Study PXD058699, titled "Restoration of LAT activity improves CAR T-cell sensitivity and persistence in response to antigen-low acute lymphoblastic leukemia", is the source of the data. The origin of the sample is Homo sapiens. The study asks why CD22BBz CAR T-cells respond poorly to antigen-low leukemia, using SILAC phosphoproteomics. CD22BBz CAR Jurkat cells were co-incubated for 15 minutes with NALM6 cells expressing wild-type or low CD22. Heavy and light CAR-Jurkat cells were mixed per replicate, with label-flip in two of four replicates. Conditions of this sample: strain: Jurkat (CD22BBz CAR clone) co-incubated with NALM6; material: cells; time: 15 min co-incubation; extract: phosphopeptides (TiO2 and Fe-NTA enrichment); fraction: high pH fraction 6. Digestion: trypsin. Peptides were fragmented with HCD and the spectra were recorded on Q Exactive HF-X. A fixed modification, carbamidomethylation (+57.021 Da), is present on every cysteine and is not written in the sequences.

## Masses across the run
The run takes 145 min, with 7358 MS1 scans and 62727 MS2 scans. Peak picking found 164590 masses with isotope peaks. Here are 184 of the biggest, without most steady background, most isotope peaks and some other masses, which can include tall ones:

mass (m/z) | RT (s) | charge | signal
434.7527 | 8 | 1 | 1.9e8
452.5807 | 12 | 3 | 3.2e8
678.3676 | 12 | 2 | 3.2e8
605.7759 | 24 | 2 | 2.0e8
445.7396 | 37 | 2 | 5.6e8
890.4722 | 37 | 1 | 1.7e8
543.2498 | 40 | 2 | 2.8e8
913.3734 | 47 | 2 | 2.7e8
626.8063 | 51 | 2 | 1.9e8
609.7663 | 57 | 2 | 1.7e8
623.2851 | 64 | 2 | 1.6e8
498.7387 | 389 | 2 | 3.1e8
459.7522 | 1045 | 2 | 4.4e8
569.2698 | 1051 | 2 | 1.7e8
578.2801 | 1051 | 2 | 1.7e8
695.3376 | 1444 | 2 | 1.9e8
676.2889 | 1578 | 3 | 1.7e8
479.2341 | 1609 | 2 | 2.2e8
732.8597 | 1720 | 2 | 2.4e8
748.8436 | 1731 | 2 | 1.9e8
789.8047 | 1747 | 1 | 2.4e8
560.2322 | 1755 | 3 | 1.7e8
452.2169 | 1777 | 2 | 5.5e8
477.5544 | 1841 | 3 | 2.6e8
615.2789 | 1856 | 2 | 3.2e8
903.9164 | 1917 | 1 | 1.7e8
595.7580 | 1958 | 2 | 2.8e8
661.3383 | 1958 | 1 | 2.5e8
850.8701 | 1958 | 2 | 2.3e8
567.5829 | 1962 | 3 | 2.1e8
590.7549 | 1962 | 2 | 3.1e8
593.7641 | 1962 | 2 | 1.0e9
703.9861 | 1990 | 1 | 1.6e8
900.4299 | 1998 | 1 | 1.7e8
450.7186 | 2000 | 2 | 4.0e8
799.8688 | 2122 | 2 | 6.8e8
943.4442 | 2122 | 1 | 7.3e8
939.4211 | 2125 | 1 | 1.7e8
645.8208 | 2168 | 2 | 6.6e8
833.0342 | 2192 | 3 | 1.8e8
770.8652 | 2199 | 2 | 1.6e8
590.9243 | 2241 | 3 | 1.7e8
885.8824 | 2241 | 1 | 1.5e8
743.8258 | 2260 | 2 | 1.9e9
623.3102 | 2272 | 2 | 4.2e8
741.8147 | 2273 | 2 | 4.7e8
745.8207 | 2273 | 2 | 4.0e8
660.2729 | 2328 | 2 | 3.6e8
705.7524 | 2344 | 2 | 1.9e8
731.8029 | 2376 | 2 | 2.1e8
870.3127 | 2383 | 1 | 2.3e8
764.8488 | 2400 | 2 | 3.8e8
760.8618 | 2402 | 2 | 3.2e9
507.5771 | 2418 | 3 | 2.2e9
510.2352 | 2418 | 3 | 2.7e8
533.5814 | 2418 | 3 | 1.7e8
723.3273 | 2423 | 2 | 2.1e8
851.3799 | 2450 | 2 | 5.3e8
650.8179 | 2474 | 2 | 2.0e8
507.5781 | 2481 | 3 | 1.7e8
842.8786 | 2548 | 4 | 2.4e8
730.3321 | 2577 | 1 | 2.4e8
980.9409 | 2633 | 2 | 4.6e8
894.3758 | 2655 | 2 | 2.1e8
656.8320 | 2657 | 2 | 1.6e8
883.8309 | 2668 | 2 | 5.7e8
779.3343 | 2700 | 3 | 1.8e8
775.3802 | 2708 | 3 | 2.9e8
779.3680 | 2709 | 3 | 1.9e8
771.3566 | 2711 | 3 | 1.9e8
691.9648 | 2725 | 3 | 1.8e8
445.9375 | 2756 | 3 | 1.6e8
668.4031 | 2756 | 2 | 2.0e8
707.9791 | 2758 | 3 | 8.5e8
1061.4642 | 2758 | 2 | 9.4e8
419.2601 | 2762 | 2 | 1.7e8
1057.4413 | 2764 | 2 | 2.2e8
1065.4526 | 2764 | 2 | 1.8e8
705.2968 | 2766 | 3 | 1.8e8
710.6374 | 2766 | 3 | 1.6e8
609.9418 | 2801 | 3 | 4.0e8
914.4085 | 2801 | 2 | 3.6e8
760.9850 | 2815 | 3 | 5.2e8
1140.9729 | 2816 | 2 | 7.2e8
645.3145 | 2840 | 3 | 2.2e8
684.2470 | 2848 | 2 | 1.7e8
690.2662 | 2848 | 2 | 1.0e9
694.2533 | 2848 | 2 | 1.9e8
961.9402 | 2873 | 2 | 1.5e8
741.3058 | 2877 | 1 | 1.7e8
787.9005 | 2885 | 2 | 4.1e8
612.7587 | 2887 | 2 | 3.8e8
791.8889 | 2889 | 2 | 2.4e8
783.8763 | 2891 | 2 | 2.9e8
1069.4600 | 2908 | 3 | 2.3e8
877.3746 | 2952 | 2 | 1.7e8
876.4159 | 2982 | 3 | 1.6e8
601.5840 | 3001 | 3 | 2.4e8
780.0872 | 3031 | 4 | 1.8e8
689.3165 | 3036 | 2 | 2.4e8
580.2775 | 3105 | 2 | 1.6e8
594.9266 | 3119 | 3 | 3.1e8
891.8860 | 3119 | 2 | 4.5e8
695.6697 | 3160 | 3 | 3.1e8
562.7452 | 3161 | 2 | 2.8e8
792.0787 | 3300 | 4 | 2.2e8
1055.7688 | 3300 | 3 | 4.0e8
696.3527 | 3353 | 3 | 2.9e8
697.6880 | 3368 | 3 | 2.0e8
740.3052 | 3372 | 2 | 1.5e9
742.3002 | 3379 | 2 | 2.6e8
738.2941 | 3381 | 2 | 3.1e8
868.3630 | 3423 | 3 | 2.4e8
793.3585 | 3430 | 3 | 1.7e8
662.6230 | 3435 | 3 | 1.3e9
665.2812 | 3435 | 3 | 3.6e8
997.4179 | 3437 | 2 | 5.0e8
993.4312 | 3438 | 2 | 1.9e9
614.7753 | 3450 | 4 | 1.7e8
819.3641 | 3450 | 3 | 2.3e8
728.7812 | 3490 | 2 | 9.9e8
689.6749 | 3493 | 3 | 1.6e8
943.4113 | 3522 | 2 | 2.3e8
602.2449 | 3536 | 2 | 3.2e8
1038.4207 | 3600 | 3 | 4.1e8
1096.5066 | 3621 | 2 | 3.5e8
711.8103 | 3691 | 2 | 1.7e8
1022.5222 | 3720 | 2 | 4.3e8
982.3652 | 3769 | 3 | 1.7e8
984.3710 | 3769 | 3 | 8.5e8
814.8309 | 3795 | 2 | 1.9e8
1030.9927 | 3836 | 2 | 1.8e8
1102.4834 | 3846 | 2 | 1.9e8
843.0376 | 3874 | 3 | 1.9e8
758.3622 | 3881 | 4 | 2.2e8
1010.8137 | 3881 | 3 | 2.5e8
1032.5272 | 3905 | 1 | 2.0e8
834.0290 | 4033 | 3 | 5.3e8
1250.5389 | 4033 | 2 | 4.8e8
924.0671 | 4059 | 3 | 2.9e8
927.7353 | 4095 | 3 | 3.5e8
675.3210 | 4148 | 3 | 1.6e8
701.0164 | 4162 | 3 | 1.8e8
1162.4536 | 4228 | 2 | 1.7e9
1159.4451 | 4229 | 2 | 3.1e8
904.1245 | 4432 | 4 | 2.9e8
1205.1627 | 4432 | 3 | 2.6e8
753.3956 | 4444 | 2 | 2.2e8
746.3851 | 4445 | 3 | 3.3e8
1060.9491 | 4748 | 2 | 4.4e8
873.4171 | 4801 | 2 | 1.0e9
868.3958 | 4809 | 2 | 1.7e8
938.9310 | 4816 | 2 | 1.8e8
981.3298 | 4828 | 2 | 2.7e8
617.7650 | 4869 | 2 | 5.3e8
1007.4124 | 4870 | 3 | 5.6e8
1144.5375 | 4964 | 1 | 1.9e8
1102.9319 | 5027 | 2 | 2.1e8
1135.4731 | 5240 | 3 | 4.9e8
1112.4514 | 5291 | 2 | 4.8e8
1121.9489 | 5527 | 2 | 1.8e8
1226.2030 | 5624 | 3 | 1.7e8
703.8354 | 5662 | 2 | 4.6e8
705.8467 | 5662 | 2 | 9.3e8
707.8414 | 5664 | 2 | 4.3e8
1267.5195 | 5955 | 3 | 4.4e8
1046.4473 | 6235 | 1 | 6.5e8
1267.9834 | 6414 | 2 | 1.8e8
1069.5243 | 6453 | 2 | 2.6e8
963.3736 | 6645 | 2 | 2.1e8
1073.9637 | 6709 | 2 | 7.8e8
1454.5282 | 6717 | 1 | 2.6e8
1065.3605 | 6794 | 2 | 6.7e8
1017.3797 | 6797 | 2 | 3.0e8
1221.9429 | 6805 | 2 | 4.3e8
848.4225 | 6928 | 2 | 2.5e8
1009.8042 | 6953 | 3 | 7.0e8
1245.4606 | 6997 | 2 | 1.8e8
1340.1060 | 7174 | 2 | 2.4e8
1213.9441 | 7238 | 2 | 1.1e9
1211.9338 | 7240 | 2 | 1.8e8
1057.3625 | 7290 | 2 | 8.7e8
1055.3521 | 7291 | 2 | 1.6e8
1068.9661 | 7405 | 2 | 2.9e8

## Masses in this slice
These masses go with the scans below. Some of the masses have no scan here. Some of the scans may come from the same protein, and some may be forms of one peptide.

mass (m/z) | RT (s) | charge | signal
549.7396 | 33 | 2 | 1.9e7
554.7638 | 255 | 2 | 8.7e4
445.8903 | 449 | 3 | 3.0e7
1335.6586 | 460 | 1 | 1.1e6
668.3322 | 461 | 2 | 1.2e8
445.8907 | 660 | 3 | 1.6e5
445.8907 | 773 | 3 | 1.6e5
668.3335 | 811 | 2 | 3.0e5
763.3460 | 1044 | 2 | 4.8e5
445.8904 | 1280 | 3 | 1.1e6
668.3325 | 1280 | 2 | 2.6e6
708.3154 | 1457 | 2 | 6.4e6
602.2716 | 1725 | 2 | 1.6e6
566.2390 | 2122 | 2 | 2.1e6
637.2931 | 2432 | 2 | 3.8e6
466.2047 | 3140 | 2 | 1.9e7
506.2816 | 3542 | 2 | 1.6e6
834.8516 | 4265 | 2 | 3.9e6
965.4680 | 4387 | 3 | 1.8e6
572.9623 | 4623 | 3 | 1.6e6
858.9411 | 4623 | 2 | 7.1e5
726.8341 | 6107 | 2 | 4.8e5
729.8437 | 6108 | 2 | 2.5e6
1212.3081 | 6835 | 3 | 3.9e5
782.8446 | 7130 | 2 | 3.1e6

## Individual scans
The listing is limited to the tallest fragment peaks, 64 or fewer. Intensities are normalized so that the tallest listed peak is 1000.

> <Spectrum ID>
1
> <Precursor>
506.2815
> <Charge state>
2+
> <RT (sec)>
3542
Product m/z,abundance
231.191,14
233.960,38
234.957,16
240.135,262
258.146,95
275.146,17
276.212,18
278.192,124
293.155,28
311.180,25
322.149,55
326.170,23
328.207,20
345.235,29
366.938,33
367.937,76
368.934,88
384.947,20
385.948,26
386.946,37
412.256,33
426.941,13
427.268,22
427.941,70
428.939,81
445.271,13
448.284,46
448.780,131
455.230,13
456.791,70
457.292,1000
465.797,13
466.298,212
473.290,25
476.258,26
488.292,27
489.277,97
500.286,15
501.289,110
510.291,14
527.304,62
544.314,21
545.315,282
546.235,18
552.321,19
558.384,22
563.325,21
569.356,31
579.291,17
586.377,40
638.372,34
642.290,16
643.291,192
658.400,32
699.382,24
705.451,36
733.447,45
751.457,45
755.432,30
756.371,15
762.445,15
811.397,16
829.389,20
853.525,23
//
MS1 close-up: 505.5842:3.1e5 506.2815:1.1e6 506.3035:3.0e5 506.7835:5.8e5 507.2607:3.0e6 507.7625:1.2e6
Leading candidate: R[Label:13C(6)]IS[Phospho]QLFR[Label:13C(6)]
Chance of being right: 0.95
Runners-up: none in contention
Protein: Ras-interacting protein 1 (RASIP1, Q5U651)
Annotated peaks:
p-H3PO4++: 457.29
b6-H3PO4: 733.45
y6-H3PO4: 751.46
b5-H3PO4: 586.38
y5-H3PO4: 638.37
y4: 569.36
b3-H3PO4: 345.24
b4-H3PO4: 473.29
y2-NH3: 311.18
y2: 328.21
y4-NH3: 552.32
b2: 276.21

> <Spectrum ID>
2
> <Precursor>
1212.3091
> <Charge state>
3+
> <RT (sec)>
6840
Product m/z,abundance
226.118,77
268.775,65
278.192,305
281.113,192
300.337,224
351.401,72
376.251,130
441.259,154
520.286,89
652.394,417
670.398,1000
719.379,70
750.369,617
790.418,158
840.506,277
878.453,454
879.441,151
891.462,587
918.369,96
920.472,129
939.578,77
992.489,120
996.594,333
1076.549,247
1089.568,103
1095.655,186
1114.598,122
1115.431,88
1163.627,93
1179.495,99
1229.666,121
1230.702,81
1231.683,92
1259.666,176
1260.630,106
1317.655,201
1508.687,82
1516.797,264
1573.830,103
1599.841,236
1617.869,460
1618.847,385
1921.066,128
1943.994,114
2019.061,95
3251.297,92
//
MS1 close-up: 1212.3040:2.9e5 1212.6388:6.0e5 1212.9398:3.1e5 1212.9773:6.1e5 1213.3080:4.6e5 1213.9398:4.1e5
Leading candidate: R[Label:13C(6)]LEDQAATPTGLGSLTPSAAGSTAS[Phospho]LVGVGLPPPTPR[Label:13C(6)]
Chance of being right: 0.45
Runners-up: R[Label:13C(6)]LEDQAATPTGLGSLTPSAAGS[Phospho]TASLVGVGLPPPTPR[Label:13C(6)] [0.20]; R[Label:13C(6)]LEDQAATPTGLGSLTPSAAGST[Phospho]ASLVGVGLPPPTPR[Label:13C(6)] [0.15]; R[Label:13C(6)]LEDQAATPTGLGSLTPS[Phospho]AAGSTASLVGVGLPPPTPR[Label:13C(6)] [0.05]
The doubt is over which residue is modified.
Protein: KN motif and ankyrin repeat domain-containing protein 2 (KANK2, Q63ZY3)
Annotated peaks, taking the likeliest candidate:
y6: 670.40
b8: 891.46
b16: 1617.87
y6-H2O: 652.39
y10: 996.59
y2: 278.19
y8: 840.51
b15: 1516.80
b16-H2O: 1599.84
y11: 1095.66
b12: 1259.67
b7: 790.42
b20: 1943.99
b10: 1089.57
b4: 520.29
y9: 939.58
b6: 719.38

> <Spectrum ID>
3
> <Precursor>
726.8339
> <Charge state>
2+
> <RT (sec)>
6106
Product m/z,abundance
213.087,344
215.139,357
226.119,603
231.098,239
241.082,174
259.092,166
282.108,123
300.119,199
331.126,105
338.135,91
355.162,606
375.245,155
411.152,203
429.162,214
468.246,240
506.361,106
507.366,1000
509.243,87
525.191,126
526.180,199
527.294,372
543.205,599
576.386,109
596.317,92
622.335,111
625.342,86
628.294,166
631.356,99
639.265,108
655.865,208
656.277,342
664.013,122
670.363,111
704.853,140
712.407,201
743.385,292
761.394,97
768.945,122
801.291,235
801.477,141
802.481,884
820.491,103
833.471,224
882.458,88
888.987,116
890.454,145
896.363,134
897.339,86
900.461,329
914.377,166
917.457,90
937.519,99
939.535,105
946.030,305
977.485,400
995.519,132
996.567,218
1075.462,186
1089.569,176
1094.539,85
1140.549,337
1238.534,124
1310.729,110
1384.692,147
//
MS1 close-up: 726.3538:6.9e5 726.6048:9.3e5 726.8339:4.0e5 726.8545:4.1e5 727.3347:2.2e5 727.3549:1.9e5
Leading candidate: TLYSFFS[Phospho]PSPAR
Chance of being right: 0.99
Runners-up: none in contention
Protein: Uracil-DNA glycosylase (UNG, P13051)
Annotated peaks:
y9-H3PO4: 977.49
y5: 527.29
b2: 215.14
y10-H3PO4: 1140.55
y7-H3PO4: 743.39
y9: 1075.46
y8-H3PO4: 890.45
y10: 1238.53
y6-H3PO4: 596.32

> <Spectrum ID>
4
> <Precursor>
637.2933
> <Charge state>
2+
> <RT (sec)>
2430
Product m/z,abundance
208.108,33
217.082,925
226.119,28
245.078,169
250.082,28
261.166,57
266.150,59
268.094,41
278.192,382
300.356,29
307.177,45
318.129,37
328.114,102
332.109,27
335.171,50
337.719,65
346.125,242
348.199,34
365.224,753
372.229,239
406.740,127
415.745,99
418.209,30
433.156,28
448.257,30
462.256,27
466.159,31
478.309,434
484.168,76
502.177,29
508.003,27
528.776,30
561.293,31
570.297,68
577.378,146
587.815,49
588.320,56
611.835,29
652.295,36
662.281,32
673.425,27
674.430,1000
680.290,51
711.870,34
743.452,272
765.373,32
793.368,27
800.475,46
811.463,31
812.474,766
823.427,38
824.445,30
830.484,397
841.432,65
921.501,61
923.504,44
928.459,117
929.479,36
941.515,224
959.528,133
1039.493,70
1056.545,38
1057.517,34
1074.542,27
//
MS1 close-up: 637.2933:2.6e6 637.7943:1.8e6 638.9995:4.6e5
Leading candidate: TDESS[Phospho]PVLSPR[Label:13C(6)]
Chance of being right: 0.99
Runners-up: none in contention
Protein: Centrosomal protein POC5 (POC5, Q8NA72)
Annotated peaks:
y6: 674.43
b2: 217.08
y3: 365.22
y4: 478.31
y8-H3PO4: 830.48
y2: 278.19
y7-H3PO4: 743.45
b3: 346.13
y7-H3PO4++: 372.23
int DE: 245.08
y5: 577.38
y9-H3PO4: 959.53
y8: 928.46
b3-H2O: 328.11
y8-H3PO4++: 415.75
y9-H2O: 1039.49
y6++: 337.72
y7: 841.43
y2-NH3: 261.17
a3: 318.13
y3-NH3: 348.20
b5-H3PO4: 502.18
b4: 433.16
int DES: 332.11

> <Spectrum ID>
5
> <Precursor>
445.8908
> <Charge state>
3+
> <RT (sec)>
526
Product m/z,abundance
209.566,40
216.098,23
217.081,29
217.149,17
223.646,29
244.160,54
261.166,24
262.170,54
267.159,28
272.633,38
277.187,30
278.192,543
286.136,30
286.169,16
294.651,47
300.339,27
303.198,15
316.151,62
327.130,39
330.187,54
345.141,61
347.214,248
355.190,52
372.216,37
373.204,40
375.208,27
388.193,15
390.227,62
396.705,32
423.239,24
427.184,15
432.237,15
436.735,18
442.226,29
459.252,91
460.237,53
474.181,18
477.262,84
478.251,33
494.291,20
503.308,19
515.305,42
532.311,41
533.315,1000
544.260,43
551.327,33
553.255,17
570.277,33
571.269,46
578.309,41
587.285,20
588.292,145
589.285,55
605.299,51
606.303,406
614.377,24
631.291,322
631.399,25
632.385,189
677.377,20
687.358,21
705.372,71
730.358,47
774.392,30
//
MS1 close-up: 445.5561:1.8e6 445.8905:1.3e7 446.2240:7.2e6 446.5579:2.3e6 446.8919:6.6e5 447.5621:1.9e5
Leading candidate: K[Label:2H(4)]EQSEVSVS[Phospho]PR[Label:13C(6)]
Chance of being right: 0.99
Runners-up: none in contention
Protein: Arginine/serine-rich coiled-coil protein 2 (RSRC2, Q7L4I2)
Annotated peaks:
y5-H3PO4: 533.32
y2: 278.19
b5: 606.30
y5: 631.29
y3-H3PO4: 347.21
y6-H3PO4: 632.39
b5-H2O: 588.29
b4-H2O: 459.25
b4: 477.26
b6: 705.37
y5++: 316.15
b3: 390.23
int EQS: 345.14
b2: 262.17
b2-H2O: 244.16
b4-NH3: 460.24
y6: 730.36
b5-H2O++: 294.65
y4: 544.26
a5: 578.31
b3-NH3: 373.20
int EQS-H2O: 327.13
y4++: 272.63
b3-H2O: 372.22
b7++: 396.71
b7-H2O: 774.39
y4-H3PO4++: 223.65
int SE: 217.08
y5-H3PO4++: 267.16
y2-NH3: 261.17
int QS: 216.10
b6-H2O: 687.36
a6: 677.38
int EQSE: 474.18
y3-H2O: 427.18
b7-NH3++: 388.19

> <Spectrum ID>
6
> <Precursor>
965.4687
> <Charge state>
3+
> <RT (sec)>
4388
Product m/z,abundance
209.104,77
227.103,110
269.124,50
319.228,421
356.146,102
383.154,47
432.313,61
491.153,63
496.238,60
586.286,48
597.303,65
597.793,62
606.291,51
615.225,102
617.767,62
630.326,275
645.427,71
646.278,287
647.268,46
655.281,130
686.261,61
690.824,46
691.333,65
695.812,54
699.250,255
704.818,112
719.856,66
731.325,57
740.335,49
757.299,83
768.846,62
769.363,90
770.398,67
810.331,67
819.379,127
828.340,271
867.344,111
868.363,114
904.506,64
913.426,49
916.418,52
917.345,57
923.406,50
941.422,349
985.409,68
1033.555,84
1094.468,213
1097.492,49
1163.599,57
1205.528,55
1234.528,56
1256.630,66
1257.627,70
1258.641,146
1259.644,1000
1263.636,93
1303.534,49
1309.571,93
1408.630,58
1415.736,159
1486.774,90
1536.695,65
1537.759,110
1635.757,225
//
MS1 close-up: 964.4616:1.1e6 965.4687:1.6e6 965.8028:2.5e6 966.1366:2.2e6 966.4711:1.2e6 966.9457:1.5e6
Leading candidate: HAPS[Phospho]PEPAVQGTGVAGVPEESGDAAAIPAK[Label:2H(4)]
Chance of being right: 0.90
Runners-up: none in contention
Protein: Uracil-DNA glycosylase (UNG, P13051)
Annotated peaks:
y13: 1259.64
y3: 319.23
b13-H2O++: 646.28
y13++: 630.33
b6: 699.25
b17: 1635.76
b10: 1094.47
y15: 1415.74
b13++: 655.28
b14++: 704.82
b8: 867.34
int PE: 227.10
int PEESGD: 615.23
int PEE: 356.15
b13: 1309.57
y16: 1486.77
b8-H3PO4: 769.36
y11: 1033.56
b2: 209.10
y7: 645.43
b16-H3PO4++: 719.86
b16: 1536.70
y10: 904.51
int PS[Phospho]PE: 491.15
b16++: 768.85
b12-H2O++: 617.77
y4: 432.31
b14: 1408.63
b15-H2O++: 731.33
b12-H2O: 1234.53
b14-H2O++: 695.81
b13-H3PO4++: 606.29
b15++: 740.34

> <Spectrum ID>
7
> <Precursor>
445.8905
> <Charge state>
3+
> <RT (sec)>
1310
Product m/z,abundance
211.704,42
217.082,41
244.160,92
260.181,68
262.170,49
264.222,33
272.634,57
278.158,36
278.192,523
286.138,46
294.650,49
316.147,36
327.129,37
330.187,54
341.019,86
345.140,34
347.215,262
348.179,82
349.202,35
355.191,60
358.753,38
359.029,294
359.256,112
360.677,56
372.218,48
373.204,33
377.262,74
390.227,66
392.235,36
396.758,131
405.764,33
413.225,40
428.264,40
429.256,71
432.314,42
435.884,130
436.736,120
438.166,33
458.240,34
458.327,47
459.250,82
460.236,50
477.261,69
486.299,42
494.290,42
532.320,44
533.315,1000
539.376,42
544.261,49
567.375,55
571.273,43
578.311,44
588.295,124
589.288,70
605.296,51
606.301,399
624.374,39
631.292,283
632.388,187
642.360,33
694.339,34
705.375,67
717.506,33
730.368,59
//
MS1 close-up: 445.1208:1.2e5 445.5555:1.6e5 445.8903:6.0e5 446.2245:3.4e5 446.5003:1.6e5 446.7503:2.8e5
Same precursor as scan 5, but 13 min later. The peaks in common include that scan's b5, b6, y2, y4, y4++, y5, y5++ and y6.
Leading candidate: K[Label:2H(4)]EQSEVSVS[Phospho]PR[Label:13C(6)]
Chance of being right: 0.99
Runners-up: none in contention
Protein: Arginine/serine-rich coiled-coil protein 2 (RSRC2, Q7L4I2)
Annotated peaks:
y5-H3PO4: 533.32
y2: 278.19
b5: 606.30
y5: 631.29
y3-H3PO4: 347.22
y6-H3PO4: 632.39
b5-H2O: 588.30
b2-H2O: 244.16
b4-H2O: 459.25
b5-NH3: 589.29
b4: 477.26
y2-H2O: 260.18
b6: 705.38
b3: 390.23
y6: 730.37
y4++: 272.63
b4-NH3: 460.24
y4: 544.26
b2: 262.17
b5-H2O++: 294.65
b3-H2O: 372.22
a5: 578.31
int SE: 217.08
p-H3PO4+++: 413.23
int EQS-H2O: 327.13
y5++: 316.15
int EQS: 345.14
b3-NH3: 373.20

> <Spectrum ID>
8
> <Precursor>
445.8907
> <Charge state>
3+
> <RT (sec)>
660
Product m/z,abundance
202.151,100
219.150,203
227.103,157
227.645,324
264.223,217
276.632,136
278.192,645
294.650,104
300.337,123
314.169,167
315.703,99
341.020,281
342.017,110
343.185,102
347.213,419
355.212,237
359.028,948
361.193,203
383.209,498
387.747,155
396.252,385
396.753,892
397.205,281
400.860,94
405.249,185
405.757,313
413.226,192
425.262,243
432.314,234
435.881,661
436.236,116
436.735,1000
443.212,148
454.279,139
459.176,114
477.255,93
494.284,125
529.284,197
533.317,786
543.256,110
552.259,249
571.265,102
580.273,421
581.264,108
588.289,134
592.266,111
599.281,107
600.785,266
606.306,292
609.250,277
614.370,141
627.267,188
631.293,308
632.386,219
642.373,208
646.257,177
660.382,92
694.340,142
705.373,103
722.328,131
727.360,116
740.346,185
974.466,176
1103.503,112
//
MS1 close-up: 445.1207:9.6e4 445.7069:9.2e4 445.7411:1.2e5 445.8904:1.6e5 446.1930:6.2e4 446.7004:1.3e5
Same precursor as scan 5, but 2 min later. Recurring here: scan 5's b5, b6, y2 and y5.
Leading candidate: K[Label:2H(4)]EQSEVSVS[Phospho]PR[Label:13C(6)]
Chance of being right: 0.95
Runners-up: none in contention
Protein: Arginine/serine-rich coiled-coil protein 2 (RSRC2, Q7L4I2)
Annotated peaks:
y5-H3PO4: 533.32
y2: 278.19
y3-H3PO4: 347.21
y5: 631.29
b5: 606.31
y6-H3PO4: 632.39
b10-H3PO4++: 529.28
b5-H2O: 588.29
b5-H2O++: 294.65
b6: 705.37

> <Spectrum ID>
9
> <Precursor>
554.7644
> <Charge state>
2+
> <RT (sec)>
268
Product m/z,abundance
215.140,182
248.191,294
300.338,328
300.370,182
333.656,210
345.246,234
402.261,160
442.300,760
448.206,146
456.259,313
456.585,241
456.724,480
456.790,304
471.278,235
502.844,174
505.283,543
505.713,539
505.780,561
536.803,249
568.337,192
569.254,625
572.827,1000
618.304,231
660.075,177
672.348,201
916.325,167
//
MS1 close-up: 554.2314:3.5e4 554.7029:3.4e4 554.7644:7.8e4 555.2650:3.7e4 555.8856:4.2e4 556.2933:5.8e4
Leading candidate: AR[Label:13C(6)]S[Phospho]VS[Phospho]PPPK[Label:2H(4)]
Chance of being right: 0.99
Runners-up: none in contention
Protein: Serine/arginine-rich splicing factor 6 (SRSF6, Q13247)
Annotated peaks:
y4: 442.30
b5-H3PO4: 569.25
p-H3PO4++: 505.78
y2: 248.19
y3: 345.25
b6-H3PO4++: 333.66
b4-H3PO4: 402.26

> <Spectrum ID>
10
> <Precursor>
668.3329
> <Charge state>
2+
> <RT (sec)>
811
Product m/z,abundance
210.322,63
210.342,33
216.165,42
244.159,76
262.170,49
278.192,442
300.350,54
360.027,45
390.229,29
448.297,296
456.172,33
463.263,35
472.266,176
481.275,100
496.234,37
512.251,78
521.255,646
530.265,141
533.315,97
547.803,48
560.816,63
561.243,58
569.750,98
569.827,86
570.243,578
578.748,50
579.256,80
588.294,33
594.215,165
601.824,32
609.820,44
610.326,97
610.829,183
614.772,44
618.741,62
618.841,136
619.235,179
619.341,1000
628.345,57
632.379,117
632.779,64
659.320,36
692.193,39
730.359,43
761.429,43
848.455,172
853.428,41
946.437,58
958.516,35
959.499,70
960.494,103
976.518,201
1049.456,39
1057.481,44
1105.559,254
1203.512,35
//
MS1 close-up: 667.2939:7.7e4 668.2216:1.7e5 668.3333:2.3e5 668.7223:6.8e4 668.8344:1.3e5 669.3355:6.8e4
The same neutral mass as scan 5, at another charge, but 5 min later. Shared peaks include that scan's b2, b3, y2 and y6.
Leading candidate: K[Label:2H(4)]EQSEVSVS[Phospho]PR[Label:13C(6)]
Chance of being right: 0.90
Runners-up: K[Label:2H(4)]EQSEVS[Phospho]VSPR[Label:13C(6)] [0.05]
The doubt is over which residue is modified.
Protein: Arginine/serine-rich coiled-coil protein 2 (RSRC2, Q7L4I2)
Annotated peaks, taking the likeliest candidate:
p-H3PO4++: 619.34
y2: 278.19
y10-H3PO4: 1105.56
y9-H3PO4: 976.52
y8-H3PO4: 848.46
y6-H3PO4: 632.38
b9-H3PO4: 960.49
b10-NH3++: 569.75
y5-H3PO4: 533.32
b2-H2O: 244.16
y8: 946.44
b2: 262.17
y6: 730.36
y7-H3PO4: 761.43
p-H2O++: 659.32
b5-H2O: 588.29
b3: 390.23

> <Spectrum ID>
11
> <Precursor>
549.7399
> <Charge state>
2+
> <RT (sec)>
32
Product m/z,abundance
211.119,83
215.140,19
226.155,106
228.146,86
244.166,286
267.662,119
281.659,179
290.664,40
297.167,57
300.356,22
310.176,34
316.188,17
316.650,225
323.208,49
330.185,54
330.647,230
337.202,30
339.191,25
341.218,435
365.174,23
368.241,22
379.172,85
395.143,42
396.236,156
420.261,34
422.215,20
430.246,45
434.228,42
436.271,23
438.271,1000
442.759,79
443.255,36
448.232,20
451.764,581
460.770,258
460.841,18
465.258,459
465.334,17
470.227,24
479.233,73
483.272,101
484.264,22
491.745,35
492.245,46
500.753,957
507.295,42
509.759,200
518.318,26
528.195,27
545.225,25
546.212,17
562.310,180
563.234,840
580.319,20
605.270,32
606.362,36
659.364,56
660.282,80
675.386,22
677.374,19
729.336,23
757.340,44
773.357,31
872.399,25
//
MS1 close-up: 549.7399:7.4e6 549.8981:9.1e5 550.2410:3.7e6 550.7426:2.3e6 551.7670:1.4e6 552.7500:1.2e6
Leading candidate: ARS[Phospho]VS[Phospho]PPPK
Chance of being right: 0.99
Runners-up: none in contention
Protein: Serine/arginine-rich splicing factor 6 (SRSF6, Q13247)
Annotated peaks:
y4: 438.27
p-H3PO4++: 500.75
b5-H3PO4: 563.23
y3: 341.22
y2: 244.17
b6-H3PO4++: 330.65
b4-H3PO4: 396.24
y2-H2O: 226.16
b2: 228.15
b7-H3PO4++: 379.17
b2-NH3: 211.12
b6-H3PO4: 660.28
b3-H3PO4: 297.17
y3-H2O: 323.21
b7-H3PO4: 757.34
b3: 395.14
y5-H3PO4: 507.30
y6-H3PO4: 606.36
y4-H2O: 420.26
y5: 605.27
y7-H3PO4: 773.36

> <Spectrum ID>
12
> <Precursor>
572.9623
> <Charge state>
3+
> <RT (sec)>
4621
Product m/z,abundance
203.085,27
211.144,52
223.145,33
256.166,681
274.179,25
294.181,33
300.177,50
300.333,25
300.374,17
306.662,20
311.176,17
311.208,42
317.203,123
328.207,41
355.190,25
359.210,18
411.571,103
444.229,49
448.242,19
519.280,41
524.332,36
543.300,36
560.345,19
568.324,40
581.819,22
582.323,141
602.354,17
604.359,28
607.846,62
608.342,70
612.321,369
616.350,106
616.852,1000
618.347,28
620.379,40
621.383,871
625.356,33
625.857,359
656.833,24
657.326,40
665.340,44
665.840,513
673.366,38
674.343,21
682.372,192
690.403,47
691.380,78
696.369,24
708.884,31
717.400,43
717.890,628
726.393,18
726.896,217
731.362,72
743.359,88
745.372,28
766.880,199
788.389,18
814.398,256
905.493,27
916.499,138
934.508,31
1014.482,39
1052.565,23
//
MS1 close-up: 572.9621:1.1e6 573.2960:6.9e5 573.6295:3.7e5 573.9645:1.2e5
Leading candidate: ALAMPGR[Label:13C(6)]PES[Phospho]PPVFR[Label:13C(6)]
Chance of being right: 0.99
Runners-up: none in contention
Protein: KN motif and ankyrin repeat domain-containing protein 2 (KANK2, Q63ZY3)
Annotated peaks:
y11-H3PO4++: 616.85
y5: 621.38
b3: 256.17
y13-H3PO4++: 717.89
y11++: 665.84
y13++: 766.88
y12-H3PO4++: 682.37
y8-H3PO4: 916.50
int PGR[Label:13C(6)]: 317.20
y12++: 731.36
y6-H3PO4: 690.40
y2: 328.21
y10-H3PO4++: 568.32
y11-NH3++: 657.33
y8: 1014.48
y4: 524.33
int PGR[Label:13C(6)]PE: 543.30
int PPV: 294.18
y5-NH3: 604.36
int AM: 203.09
y11-H2O++: 656.83
int MPGR[Label:13C(6)]: 448.24
y6: 788.39

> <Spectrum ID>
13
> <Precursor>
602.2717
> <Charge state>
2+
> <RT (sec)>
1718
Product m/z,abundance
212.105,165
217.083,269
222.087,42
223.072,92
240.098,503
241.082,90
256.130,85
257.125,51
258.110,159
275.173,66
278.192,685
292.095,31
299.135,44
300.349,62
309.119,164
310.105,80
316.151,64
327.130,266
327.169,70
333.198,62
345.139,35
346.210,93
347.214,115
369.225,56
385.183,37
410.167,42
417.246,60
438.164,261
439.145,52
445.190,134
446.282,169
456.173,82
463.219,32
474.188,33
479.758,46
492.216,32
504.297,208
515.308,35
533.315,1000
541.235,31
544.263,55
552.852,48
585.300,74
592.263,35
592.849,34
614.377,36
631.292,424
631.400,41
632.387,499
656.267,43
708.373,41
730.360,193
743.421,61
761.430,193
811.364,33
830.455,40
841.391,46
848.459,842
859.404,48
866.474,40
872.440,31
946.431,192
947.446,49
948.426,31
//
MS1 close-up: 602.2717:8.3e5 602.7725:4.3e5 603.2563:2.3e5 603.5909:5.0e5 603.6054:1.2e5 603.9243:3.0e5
Against scan 7, the neutral mass is about 132.12 Da lighter. Recurring here: scan 7's y2, y4, y5, y5++ and y6. Shifted by that mass: that scan's b3 to 258.11 (b2 here), b4 to 345.14 (b3 here), b5 to 474.19 (b4 here).
Leading candidate: EQSEVSVS[Phospho]PR[Label:13C(6)]
Chance of being right: 0.99
Runners-up: none in contention
Protein: Arginine/serine-rich coiled-coil protein 2 (RSRC2, Q7L4I2)
Annotated peaks:
y5-H3PO4: 533.32
y8-H3PO4: 848.46
y2: 278.19
b2-H2O: 240.10
y6-H3PO4: 632.39
y5: 631.29
int SE: 217.08
b3-H2O: 327.13
y7-H3PO4: 761.43
y6: 730.36
y8: 946.43
y4-H3PO4: 446.28
b2: 258.11
y3: 445.19
y3-H3PO4: 347.21
b2-NH3: 241.08
b4-H2O: 456.17
y5++: 316.15
y4: 544.26
y7: 859.40
y7-H2O: 841.39
b3: 345.14
b4: 474.19

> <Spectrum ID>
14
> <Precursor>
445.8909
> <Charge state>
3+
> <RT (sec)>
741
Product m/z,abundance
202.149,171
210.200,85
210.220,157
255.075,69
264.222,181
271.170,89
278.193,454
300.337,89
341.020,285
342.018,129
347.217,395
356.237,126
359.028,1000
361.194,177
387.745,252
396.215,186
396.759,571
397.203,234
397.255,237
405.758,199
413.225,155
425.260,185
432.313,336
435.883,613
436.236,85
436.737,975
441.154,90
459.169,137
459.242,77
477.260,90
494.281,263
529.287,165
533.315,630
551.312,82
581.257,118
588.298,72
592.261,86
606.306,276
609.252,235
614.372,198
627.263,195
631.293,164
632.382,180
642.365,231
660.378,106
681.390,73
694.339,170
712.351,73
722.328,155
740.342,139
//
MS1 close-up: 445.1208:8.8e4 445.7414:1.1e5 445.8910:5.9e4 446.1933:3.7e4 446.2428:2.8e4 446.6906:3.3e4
The same precursor as scan 5, but 4 min later. Shared peaks include that scan's b4, b5, y2 and y5.
Leading candidate: K[Label:2H(4)]EQSEVSVS[Phospho]PR[Label:13C(6)]
Chance of being right: 0.65
Runners-up: none in contention
Protein: Arginine/serine-rich coiled-coil protein 2 (RSRC2, Q7L4I2), if the peptide is right
Annotated peaks:
y5-H3PO4: 533.32
y2: 278.19
y3-H3PO4: 347.22
b5: 606.31
y6-H3PO4: 632.38
y5: 631.29
p-H3PO4+++: 413.23
b4: 477.26
b4-H2O: 459.24
y6-H2O: 712.35
b5-H2O: 588.30

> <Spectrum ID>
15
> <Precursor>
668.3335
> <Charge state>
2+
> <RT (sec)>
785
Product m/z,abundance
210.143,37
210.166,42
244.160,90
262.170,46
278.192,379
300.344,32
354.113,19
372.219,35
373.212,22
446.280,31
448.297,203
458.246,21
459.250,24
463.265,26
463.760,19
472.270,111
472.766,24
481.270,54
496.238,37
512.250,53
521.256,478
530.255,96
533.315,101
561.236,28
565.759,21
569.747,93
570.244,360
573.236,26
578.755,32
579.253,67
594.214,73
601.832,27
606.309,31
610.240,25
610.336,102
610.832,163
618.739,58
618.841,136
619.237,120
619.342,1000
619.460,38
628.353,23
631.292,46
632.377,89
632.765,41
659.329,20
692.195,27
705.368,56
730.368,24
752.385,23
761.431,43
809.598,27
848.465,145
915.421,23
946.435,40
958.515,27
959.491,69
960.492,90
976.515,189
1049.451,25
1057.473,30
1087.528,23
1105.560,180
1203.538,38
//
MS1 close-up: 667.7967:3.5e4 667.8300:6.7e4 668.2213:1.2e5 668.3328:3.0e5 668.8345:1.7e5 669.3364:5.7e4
The same precursor as scan 10 and at about the same time. Shared peaks include that scan's b2, y2, y6 and y8.
Leading candidate: K[Label:2H(4)]EQSEVSVS[Phospho]PR[Label:13C(6)]
Chance of being right: 0.95
Runners-up: none in contention
Protein: Arginine/serine-rich coiled-coil protein 2 (RSRC2, Q7L4I2)
Annotated peaks:
p-H3PO4++: 619.34
y2: 278.19
y9-H3PO4: 976.52
y10-H3PO4: 1105.56
y8-H3PO4: 848.47
y5-H3PO4: 533.32
b10-NH3++: 569.75
b9-H3PO4: 960.49
b2-H2O: 244.16
y6-H3PO4: 632.38
b6: 705.37
y5: 631.29
b2: 262.17
y7-H3PO4: 761.43
y8: 946.44
y10: 1203.54
b3-H2O: 372.22
y4-H3PO4: 446.28
b5: 606.31
y9-NH3: 1057.47
y6: 730.37
b4-H2O: 459.25
p-H2O++: 659.33

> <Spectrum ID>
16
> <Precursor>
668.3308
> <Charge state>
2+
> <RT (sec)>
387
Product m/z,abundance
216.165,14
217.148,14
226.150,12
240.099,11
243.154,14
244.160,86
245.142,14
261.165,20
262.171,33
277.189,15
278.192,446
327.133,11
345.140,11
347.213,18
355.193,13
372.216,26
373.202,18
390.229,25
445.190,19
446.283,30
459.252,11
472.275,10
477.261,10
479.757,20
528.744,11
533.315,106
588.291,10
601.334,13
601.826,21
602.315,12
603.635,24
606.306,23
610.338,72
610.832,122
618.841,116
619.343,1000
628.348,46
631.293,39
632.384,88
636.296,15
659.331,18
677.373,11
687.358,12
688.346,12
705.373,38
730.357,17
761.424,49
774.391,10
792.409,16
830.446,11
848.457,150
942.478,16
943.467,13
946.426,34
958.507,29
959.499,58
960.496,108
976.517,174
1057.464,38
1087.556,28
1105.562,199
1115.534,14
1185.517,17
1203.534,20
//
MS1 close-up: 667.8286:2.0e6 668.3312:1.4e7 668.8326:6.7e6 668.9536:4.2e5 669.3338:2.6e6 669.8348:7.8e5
The same neutral mass as scan 7, at another charge, but 15 min earlier. Shared peaks include that scan's b2, b3, b4, b5, b6, y2, y5 and y6.
Leading candidate: K[Label:2H(4)]EQSEVSVS[Phospho]PR[Label:13C(6)]
Chance of being right: 0.99
Runners-up: none in contention
Protein: Arginine/serine-rich coiled-coil protein 2 (RSRC2, Q7L4I2)
Annotated peaks:
p-H3PO4++: 619.34
y2: 278.19
y10-H3PO4: 1105.56
y9-H3PO4: 976.52
y8-H3PO4: 848.46
b9-H3PO4: 960.50
y5-H3PO4: 533.32
y6-H3PO4: 632.38
b2-H2O: 244.16
y7-H3PO4: 761.42
y5: 631.29
b6: 705.37
y9-NH3: 1057.46
y8: 946.43
b2: 262.17
y4-H3PO4: 446.28
b3-H2O: 372.22
b3: 390.23
b5: 606.31
y2-NH3: 261.17
y10: 1203.53
y3: 445.19
p-H2O++: 659.33
b3-NH3: 373.20
y3-H3PO4: 347.21
y6: 730.36
y10-H2O: 1185.52
b7: 792.41
b2-NH3: 245.14
b6-H2O: 687.36
b6-NH3: 688.35
int EQS: 345.14
a6: 677.37
y9-H2O++: 528.74
int EQS-H2O: 327.13
b4-H2O: 459.25
b4: 477.26
b7-H2O: 774.39
b5-H2O: 588.29

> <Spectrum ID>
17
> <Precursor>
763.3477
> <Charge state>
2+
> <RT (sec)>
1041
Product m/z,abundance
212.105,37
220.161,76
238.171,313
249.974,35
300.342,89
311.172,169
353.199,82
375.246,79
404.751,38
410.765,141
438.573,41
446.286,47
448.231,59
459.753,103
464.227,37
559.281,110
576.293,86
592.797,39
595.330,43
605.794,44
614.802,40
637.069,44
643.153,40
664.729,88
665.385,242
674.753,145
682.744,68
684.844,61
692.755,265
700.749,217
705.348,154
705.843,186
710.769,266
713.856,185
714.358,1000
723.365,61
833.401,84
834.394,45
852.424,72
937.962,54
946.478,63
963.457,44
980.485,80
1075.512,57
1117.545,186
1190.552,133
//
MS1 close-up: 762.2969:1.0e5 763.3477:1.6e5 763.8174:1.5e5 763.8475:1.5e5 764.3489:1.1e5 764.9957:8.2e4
Leading candidate: S[Phospho]LQHQEQLEDSK[Label:2H(4)]
Chance of being right: 0.99
Runners-up: none in contention
Protein: Protein PIMREG (PIMREG, Q9BSJ6)
Annotated peaks:
p-H3PO4++: 714.36
y2: 238.17
y9: 1117.55
b3-H3PO4: 311.17
b10-H3PO4: 1190.55
y9++: 559.28
b5-H3PO4: 576.29
b7-H3PO4: 833.40
y3: 353.20
y8: 980.49
y2-H2O: 220.16
y7: 852.42
b8-H3PO4: 946.48
b4-H3PO4: 448.23
b9-H3PO4: 1075.51
y8-NH3: 963.46
y5: 595.33
y4-H2O: 464.23

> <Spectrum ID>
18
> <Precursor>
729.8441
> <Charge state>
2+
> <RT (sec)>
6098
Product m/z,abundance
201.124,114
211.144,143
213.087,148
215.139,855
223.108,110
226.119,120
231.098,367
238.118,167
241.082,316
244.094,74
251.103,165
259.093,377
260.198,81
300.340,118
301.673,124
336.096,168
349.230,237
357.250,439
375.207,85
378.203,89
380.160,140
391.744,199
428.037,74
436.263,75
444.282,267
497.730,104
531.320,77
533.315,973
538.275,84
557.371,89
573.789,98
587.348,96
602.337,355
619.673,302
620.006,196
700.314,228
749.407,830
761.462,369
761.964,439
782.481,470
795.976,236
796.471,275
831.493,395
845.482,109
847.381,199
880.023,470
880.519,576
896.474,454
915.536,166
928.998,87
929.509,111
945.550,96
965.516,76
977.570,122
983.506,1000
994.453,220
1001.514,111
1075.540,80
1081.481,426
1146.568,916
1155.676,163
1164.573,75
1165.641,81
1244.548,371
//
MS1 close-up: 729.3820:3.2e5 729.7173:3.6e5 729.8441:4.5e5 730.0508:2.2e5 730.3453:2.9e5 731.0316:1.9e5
Relative to scan 3, the neutral mass is about 6.02 Da heavier. The peaks in common include scan 3's b2. Shifted by that mass: scan 3's y5 to 533.32, y9 to 1081.48, y10 to 1244.55.
Leading candidate: TLYSFFS[Phospho]PSPAR[Label:13C(6)]
Chance of being right: 0.99
Runners-up: none in contention
Protein: Uracil-DNA glycosylase (UNG, P13051)
Annotated peaks:
y9-H3PO4: 983.51
y5: 533.32
y10-H3PO4: 1146.57
b2: 215.14
y7-H3PO4: 749.41
y8-H3PO4: 896.47
y9: 1081.48
y10: 1244.55
y6-H3PO4: 602.34
y3: 349.23
y6: 700.31
y8: 994.45
y7: 847.38
int YS: 251.10
y6-H3PO4++: 301.67
int YS-CO: 223.11
y8++: 497.73
y10-H3PO4++: 573.79
b3: 378.20
y7-H3PO4++: 375.21
y4: 436.26

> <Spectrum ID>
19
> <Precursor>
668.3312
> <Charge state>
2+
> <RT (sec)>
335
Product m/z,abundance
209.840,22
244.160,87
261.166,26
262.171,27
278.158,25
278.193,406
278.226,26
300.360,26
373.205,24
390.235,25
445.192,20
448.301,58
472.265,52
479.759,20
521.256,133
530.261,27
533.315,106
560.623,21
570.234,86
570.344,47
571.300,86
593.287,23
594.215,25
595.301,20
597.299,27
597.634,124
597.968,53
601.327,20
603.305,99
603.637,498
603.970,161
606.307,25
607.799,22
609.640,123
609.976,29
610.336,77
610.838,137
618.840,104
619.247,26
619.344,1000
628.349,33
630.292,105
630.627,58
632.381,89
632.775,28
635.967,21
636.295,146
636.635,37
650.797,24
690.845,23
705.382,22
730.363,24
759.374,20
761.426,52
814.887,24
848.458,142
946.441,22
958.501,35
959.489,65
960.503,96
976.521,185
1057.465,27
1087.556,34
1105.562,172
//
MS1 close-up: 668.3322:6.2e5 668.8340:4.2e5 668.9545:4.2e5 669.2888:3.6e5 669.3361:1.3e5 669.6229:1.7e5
The same precursor as scan 16. Recurring here: scan 16's b2, b3, b5, b6, y2, y3, y6 and y8.
Leading candidate: K[Label:2H(4)]EQSEVSVS[Phospho]PR[Label:13C(6)]
Chance of being right: 0.98
Runners-up: none in contention
Protein: Arginine/serine-rich coiled-coil protein 2 (RSRC2, Q7L4I2)
Annotated peaks:
p-H3PO4++: 619.34
y2: 278.19
y9-H3PO4: 976.52
y10-H3PO4: 1105.56
y8-H3PO4: 848.46
y5-H3PO4: 533.32
b9-H3PO4: 960.50
y6-H3PO4: 632.38
b2-H2O: 244.16
y7-H3PO4: 761.43
y9-NH3: 1057.47
b2: 262.17
y2-NH3: 261.17
b3: 390.24
b5: 606.31
b3-NH3: 373.21
y6: 730.36
y8: 946.44
b6: 705.38
y3: 445.19

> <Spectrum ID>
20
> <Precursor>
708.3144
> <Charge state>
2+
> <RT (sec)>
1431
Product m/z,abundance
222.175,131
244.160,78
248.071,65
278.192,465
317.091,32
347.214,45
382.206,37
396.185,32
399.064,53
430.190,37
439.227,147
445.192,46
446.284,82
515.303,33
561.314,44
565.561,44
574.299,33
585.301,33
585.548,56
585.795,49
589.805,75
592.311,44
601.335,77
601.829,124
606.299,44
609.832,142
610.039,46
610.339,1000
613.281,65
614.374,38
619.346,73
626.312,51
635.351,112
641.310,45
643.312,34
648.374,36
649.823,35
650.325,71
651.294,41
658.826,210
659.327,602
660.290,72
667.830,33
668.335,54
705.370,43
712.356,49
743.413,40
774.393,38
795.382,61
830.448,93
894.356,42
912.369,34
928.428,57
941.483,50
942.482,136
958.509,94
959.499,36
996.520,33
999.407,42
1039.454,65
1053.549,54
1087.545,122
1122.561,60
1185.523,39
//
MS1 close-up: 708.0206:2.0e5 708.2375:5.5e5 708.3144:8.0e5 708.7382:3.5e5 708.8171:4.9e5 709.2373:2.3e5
Against scan 15, the neutral mass is about 79.96 Da heavier. Recurring here: that scan's b5, b6 and y2.
Leading candidate: K[Label:2H(4)]EQSEVS[Phospho]VS[Phospho]PR[Label:13C(6)]
Chance of being right: 0.99
Runners-up: none in contention
Protein: Arginine/serine-rich coiled-coil protein 2 (RSRC2, Q7L4I2)
Annotated peaks:
p-H3PO4++: 659.33
y2: 278.19
y4-H3PO4: 446.28
b2-H2O: 244.16
y5-H3PO4: 613.28
y8-H3PO4: 928.43
y6-H3PO4: 712.36
y3: 445.19
y3-H3PO4: 347.21
b5: 606.30
b6: 705.37
y10-H3PO4: 1185.52
b7-H3PO4: 774.39

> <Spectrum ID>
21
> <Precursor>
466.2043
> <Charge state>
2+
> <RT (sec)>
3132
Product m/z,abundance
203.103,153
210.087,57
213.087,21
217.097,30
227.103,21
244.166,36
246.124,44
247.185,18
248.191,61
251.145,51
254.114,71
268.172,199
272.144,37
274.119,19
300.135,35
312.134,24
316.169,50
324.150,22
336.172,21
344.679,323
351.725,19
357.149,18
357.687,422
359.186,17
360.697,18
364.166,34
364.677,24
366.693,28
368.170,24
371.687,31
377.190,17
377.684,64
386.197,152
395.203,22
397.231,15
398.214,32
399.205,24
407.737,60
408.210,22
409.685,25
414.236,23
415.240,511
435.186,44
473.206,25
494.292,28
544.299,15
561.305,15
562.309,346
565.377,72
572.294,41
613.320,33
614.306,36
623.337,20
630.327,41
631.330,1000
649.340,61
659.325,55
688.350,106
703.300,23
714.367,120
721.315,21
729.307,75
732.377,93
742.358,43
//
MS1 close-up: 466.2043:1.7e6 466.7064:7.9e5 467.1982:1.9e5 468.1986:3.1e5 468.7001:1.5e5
Leading candidate: TTS[Phospho]FFSR[Label:13C(6)]
Chance of being right: 0.99
Runners-up: none in contention
Protein: FERM domain-containing protein 8 (FRMD8, Q9BZ67)
Annotated peaks:
y5-H3PO4: 631.33
y3: 415.24
y4: 562.31
y2: 268.17
b2: 203.10
y6-H3PO4: 732.38
y5: 729.31
y2-NH3: 251.15
y5-H3PO4++: 316.17
y3-NH3: 398.21
y6-H3PO4++: 366.69
y4-H2O: 544.30
y3-H2O: 397.23

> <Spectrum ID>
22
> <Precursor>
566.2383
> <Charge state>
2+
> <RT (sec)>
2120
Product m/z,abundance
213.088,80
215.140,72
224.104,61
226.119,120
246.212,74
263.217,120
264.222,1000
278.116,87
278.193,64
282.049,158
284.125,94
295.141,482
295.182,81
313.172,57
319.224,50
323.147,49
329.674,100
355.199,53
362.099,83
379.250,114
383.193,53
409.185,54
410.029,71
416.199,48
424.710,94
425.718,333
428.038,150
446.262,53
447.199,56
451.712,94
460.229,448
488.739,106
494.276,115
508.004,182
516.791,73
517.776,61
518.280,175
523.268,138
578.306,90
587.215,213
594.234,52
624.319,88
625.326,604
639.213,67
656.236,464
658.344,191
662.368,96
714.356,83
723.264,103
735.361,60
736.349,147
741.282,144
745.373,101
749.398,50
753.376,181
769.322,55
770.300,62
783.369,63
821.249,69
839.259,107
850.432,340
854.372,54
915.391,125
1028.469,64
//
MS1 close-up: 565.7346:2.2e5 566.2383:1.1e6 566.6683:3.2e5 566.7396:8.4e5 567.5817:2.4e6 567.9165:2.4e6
Leading candidate: GGS[Phospho]PQMDDIK[Label:2H(4)]
Chance of being right: 0.99
Runners-up: none in contention
Protein: Translation initiation factor eIF2B subunit epsilon (EIF2B5, Q13144)
Annotated peaks:
y2: 264.22
y8-H3PO4++: 460.23
y7: 850.43
y7++: 425.72
int PQMDD: 587.22
y6: 753.38
b3: 282.05
y6-NH3: 736.35
int PQ: 226.12
y4: 494.28
y3: 379.25
y9-H3PO4++: 488.74
int MDD: 362.10
y2-H2O: 246.21
y6-H2O: 735.36
b5-H3PO4: 409.19

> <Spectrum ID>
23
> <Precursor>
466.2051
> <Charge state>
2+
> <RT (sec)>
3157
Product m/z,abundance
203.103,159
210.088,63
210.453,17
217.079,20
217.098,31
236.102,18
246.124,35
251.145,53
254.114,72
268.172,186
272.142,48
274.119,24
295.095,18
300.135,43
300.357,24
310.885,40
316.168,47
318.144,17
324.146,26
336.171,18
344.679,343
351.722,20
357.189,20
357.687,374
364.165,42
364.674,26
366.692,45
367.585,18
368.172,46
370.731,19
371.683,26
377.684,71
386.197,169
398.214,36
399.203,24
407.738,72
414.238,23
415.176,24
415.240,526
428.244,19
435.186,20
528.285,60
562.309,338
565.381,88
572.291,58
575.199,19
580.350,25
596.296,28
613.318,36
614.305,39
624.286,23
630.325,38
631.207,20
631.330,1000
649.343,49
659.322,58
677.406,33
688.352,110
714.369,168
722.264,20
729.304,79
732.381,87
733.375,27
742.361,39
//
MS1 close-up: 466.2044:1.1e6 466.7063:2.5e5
The same precursor as scan 21 and at about the same time. Shared peaks include scan 21's b2, y2, y3, y4 and y5.
Leading candidate: TTS[Phospho]FFSR[Label:13C(6)]
Chance of being right: 0.99
Runners-up: none in contention
Protein: FERM domain-containing protein 8 (FRMD8, Q9BZ67)
Annotated peaks:
y5-H3PO4: 631.33
y3: 415.24
y4: 562.31
y2: 268.17
b2: 203.10
y6-H3PO4: 732.38
y5: 729.30
y2-NH3: 251.15
y5-H3PO4++: 316.17
y6-H3PO4++: 366.69
y3-NH3: 398.21

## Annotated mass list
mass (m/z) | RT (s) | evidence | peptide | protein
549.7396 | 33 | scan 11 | ARS[Phospho]VS[Phospho]PPPK | SRSF6
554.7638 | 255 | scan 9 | AR[Label:13C(6)]S[Phospho]VS[Phospho]PPPK[Label:2H(4)] | SRSF6
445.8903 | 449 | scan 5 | K[Label:2H(4)]EQSEVSVS[Phospho]PR[Label:13C(6)] | RSRC2
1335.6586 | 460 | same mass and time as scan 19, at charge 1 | K[Label:2H(4)]EQSEVSVS[Phospho]PR[Label:13C(6)] | RSRC2
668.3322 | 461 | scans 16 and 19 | K[Label:2H(4)]EQSEVSVS[Phospho]PR[Label:13C(6)] | RSRC2
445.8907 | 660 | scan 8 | K[Label:2H(4)]EQSEVSVS[Phospho]PR[Label:13C(6)] | RSRC2
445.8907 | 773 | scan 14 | K[Label:2H(4)]EQSEVSVS[Phospho]PR[Label:13C(6)] (uncertain) | RSRC2, if the peptide is right
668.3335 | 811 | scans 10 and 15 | K[Label:2H(4)]EQSEVSVS[Phospho]PR[Label:13C(6)] | RSRC2
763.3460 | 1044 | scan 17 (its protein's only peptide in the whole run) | S[Phospho]LQHQEQLEDSK[Label:2H(4)] | PIMREG (rests on one peptide)
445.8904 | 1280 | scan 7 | K[Label:2H(4)]EQSEVSVS[Phospho]PR[Label:13C(6)] | RSRC2
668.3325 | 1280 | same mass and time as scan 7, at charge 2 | K[Label:2H(4)]EQSEVSVS[Phospho]PR[Label:13C(6)] | RSRC2
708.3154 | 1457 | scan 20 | K[Label:2H(4)]EQSEVS[Phospho]VS[Phospho]PR[Label:13C(6)] | RSRC2
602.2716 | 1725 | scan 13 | EQSEVSVS[Phospho]PR[Label:13C(6)] | RSRC2
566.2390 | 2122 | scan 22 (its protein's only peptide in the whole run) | GGS[Phospho]PQMDDIK[Label:2H(4)] | EIF2B5 (rests on one peptide)
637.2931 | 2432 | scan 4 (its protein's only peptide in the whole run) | TDESS[Phospho]PVLSPR[Label:13C(6)] | POC5 (rests on one peptide)
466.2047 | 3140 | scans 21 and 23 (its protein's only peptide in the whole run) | TTS[Phospho]FFSR[Label:13C(6)] | FRMD8 (rests on one peptide)
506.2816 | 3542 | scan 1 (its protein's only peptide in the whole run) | R[Label:13C(6)]IS[Phospho]QLFR[Label:13C(6)] | RASIP1 (rests on one peptide)
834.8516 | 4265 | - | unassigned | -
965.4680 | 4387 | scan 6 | HAPS[Phospho]PEPAVQGTGVAGVPEESGDAAAIPAK[Label:2H(4)] | UNG
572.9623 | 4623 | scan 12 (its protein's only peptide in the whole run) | ALAMPGR[Label:13C(6)]PES[Phospho]PPVFR[Label:13C(6)] | KANK2 (rests on one peptide)
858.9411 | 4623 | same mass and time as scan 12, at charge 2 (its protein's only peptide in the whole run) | ALAMPGR[Label:13C(6)]PES[Phospho]PPVFR[Label:13C(6)] | KANK2 (rests on one peptide)
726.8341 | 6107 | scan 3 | TLYSFFS[Phospho]PSPAR | UNG
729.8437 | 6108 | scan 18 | TLYSFFS[Phospho]PSPAR[Label:13C(6)] | UNG
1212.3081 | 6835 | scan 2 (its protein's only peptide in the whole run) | R[Label:13C(6)]LEDQAATPTGLGSLTPSAAGSTAS[Phospho]LVGVGLPPPTPR[Label:13C(6)] (site uncertain) | KANK2 (rests on one peptide)
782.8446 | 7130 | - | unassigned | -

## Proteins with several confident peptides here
- Scans 2 and 12: 2 peptides of KN motif and ankyrin repeat domain-containing protein 2 (KANK2, Q63ZY3). These scans cover residues 134-170 and 366-380 of its 851 residues.
- Scans 3, 6 and 18: 2 peptides of Uracil-DNA glycosylase (UNG, P13051). These scans cover residues 6-17 and 20-49 of its 313 residues.
- Scans 5, 7, 8, 10, 13, 15, 16, 19 and 20: 2 peptides of Arginine/serine-rich coiled-coil protein 2 (RSRC2, Q7L4I2). These scans cover residues 24-34 of its 434 residues. Scan 14 may belong here too.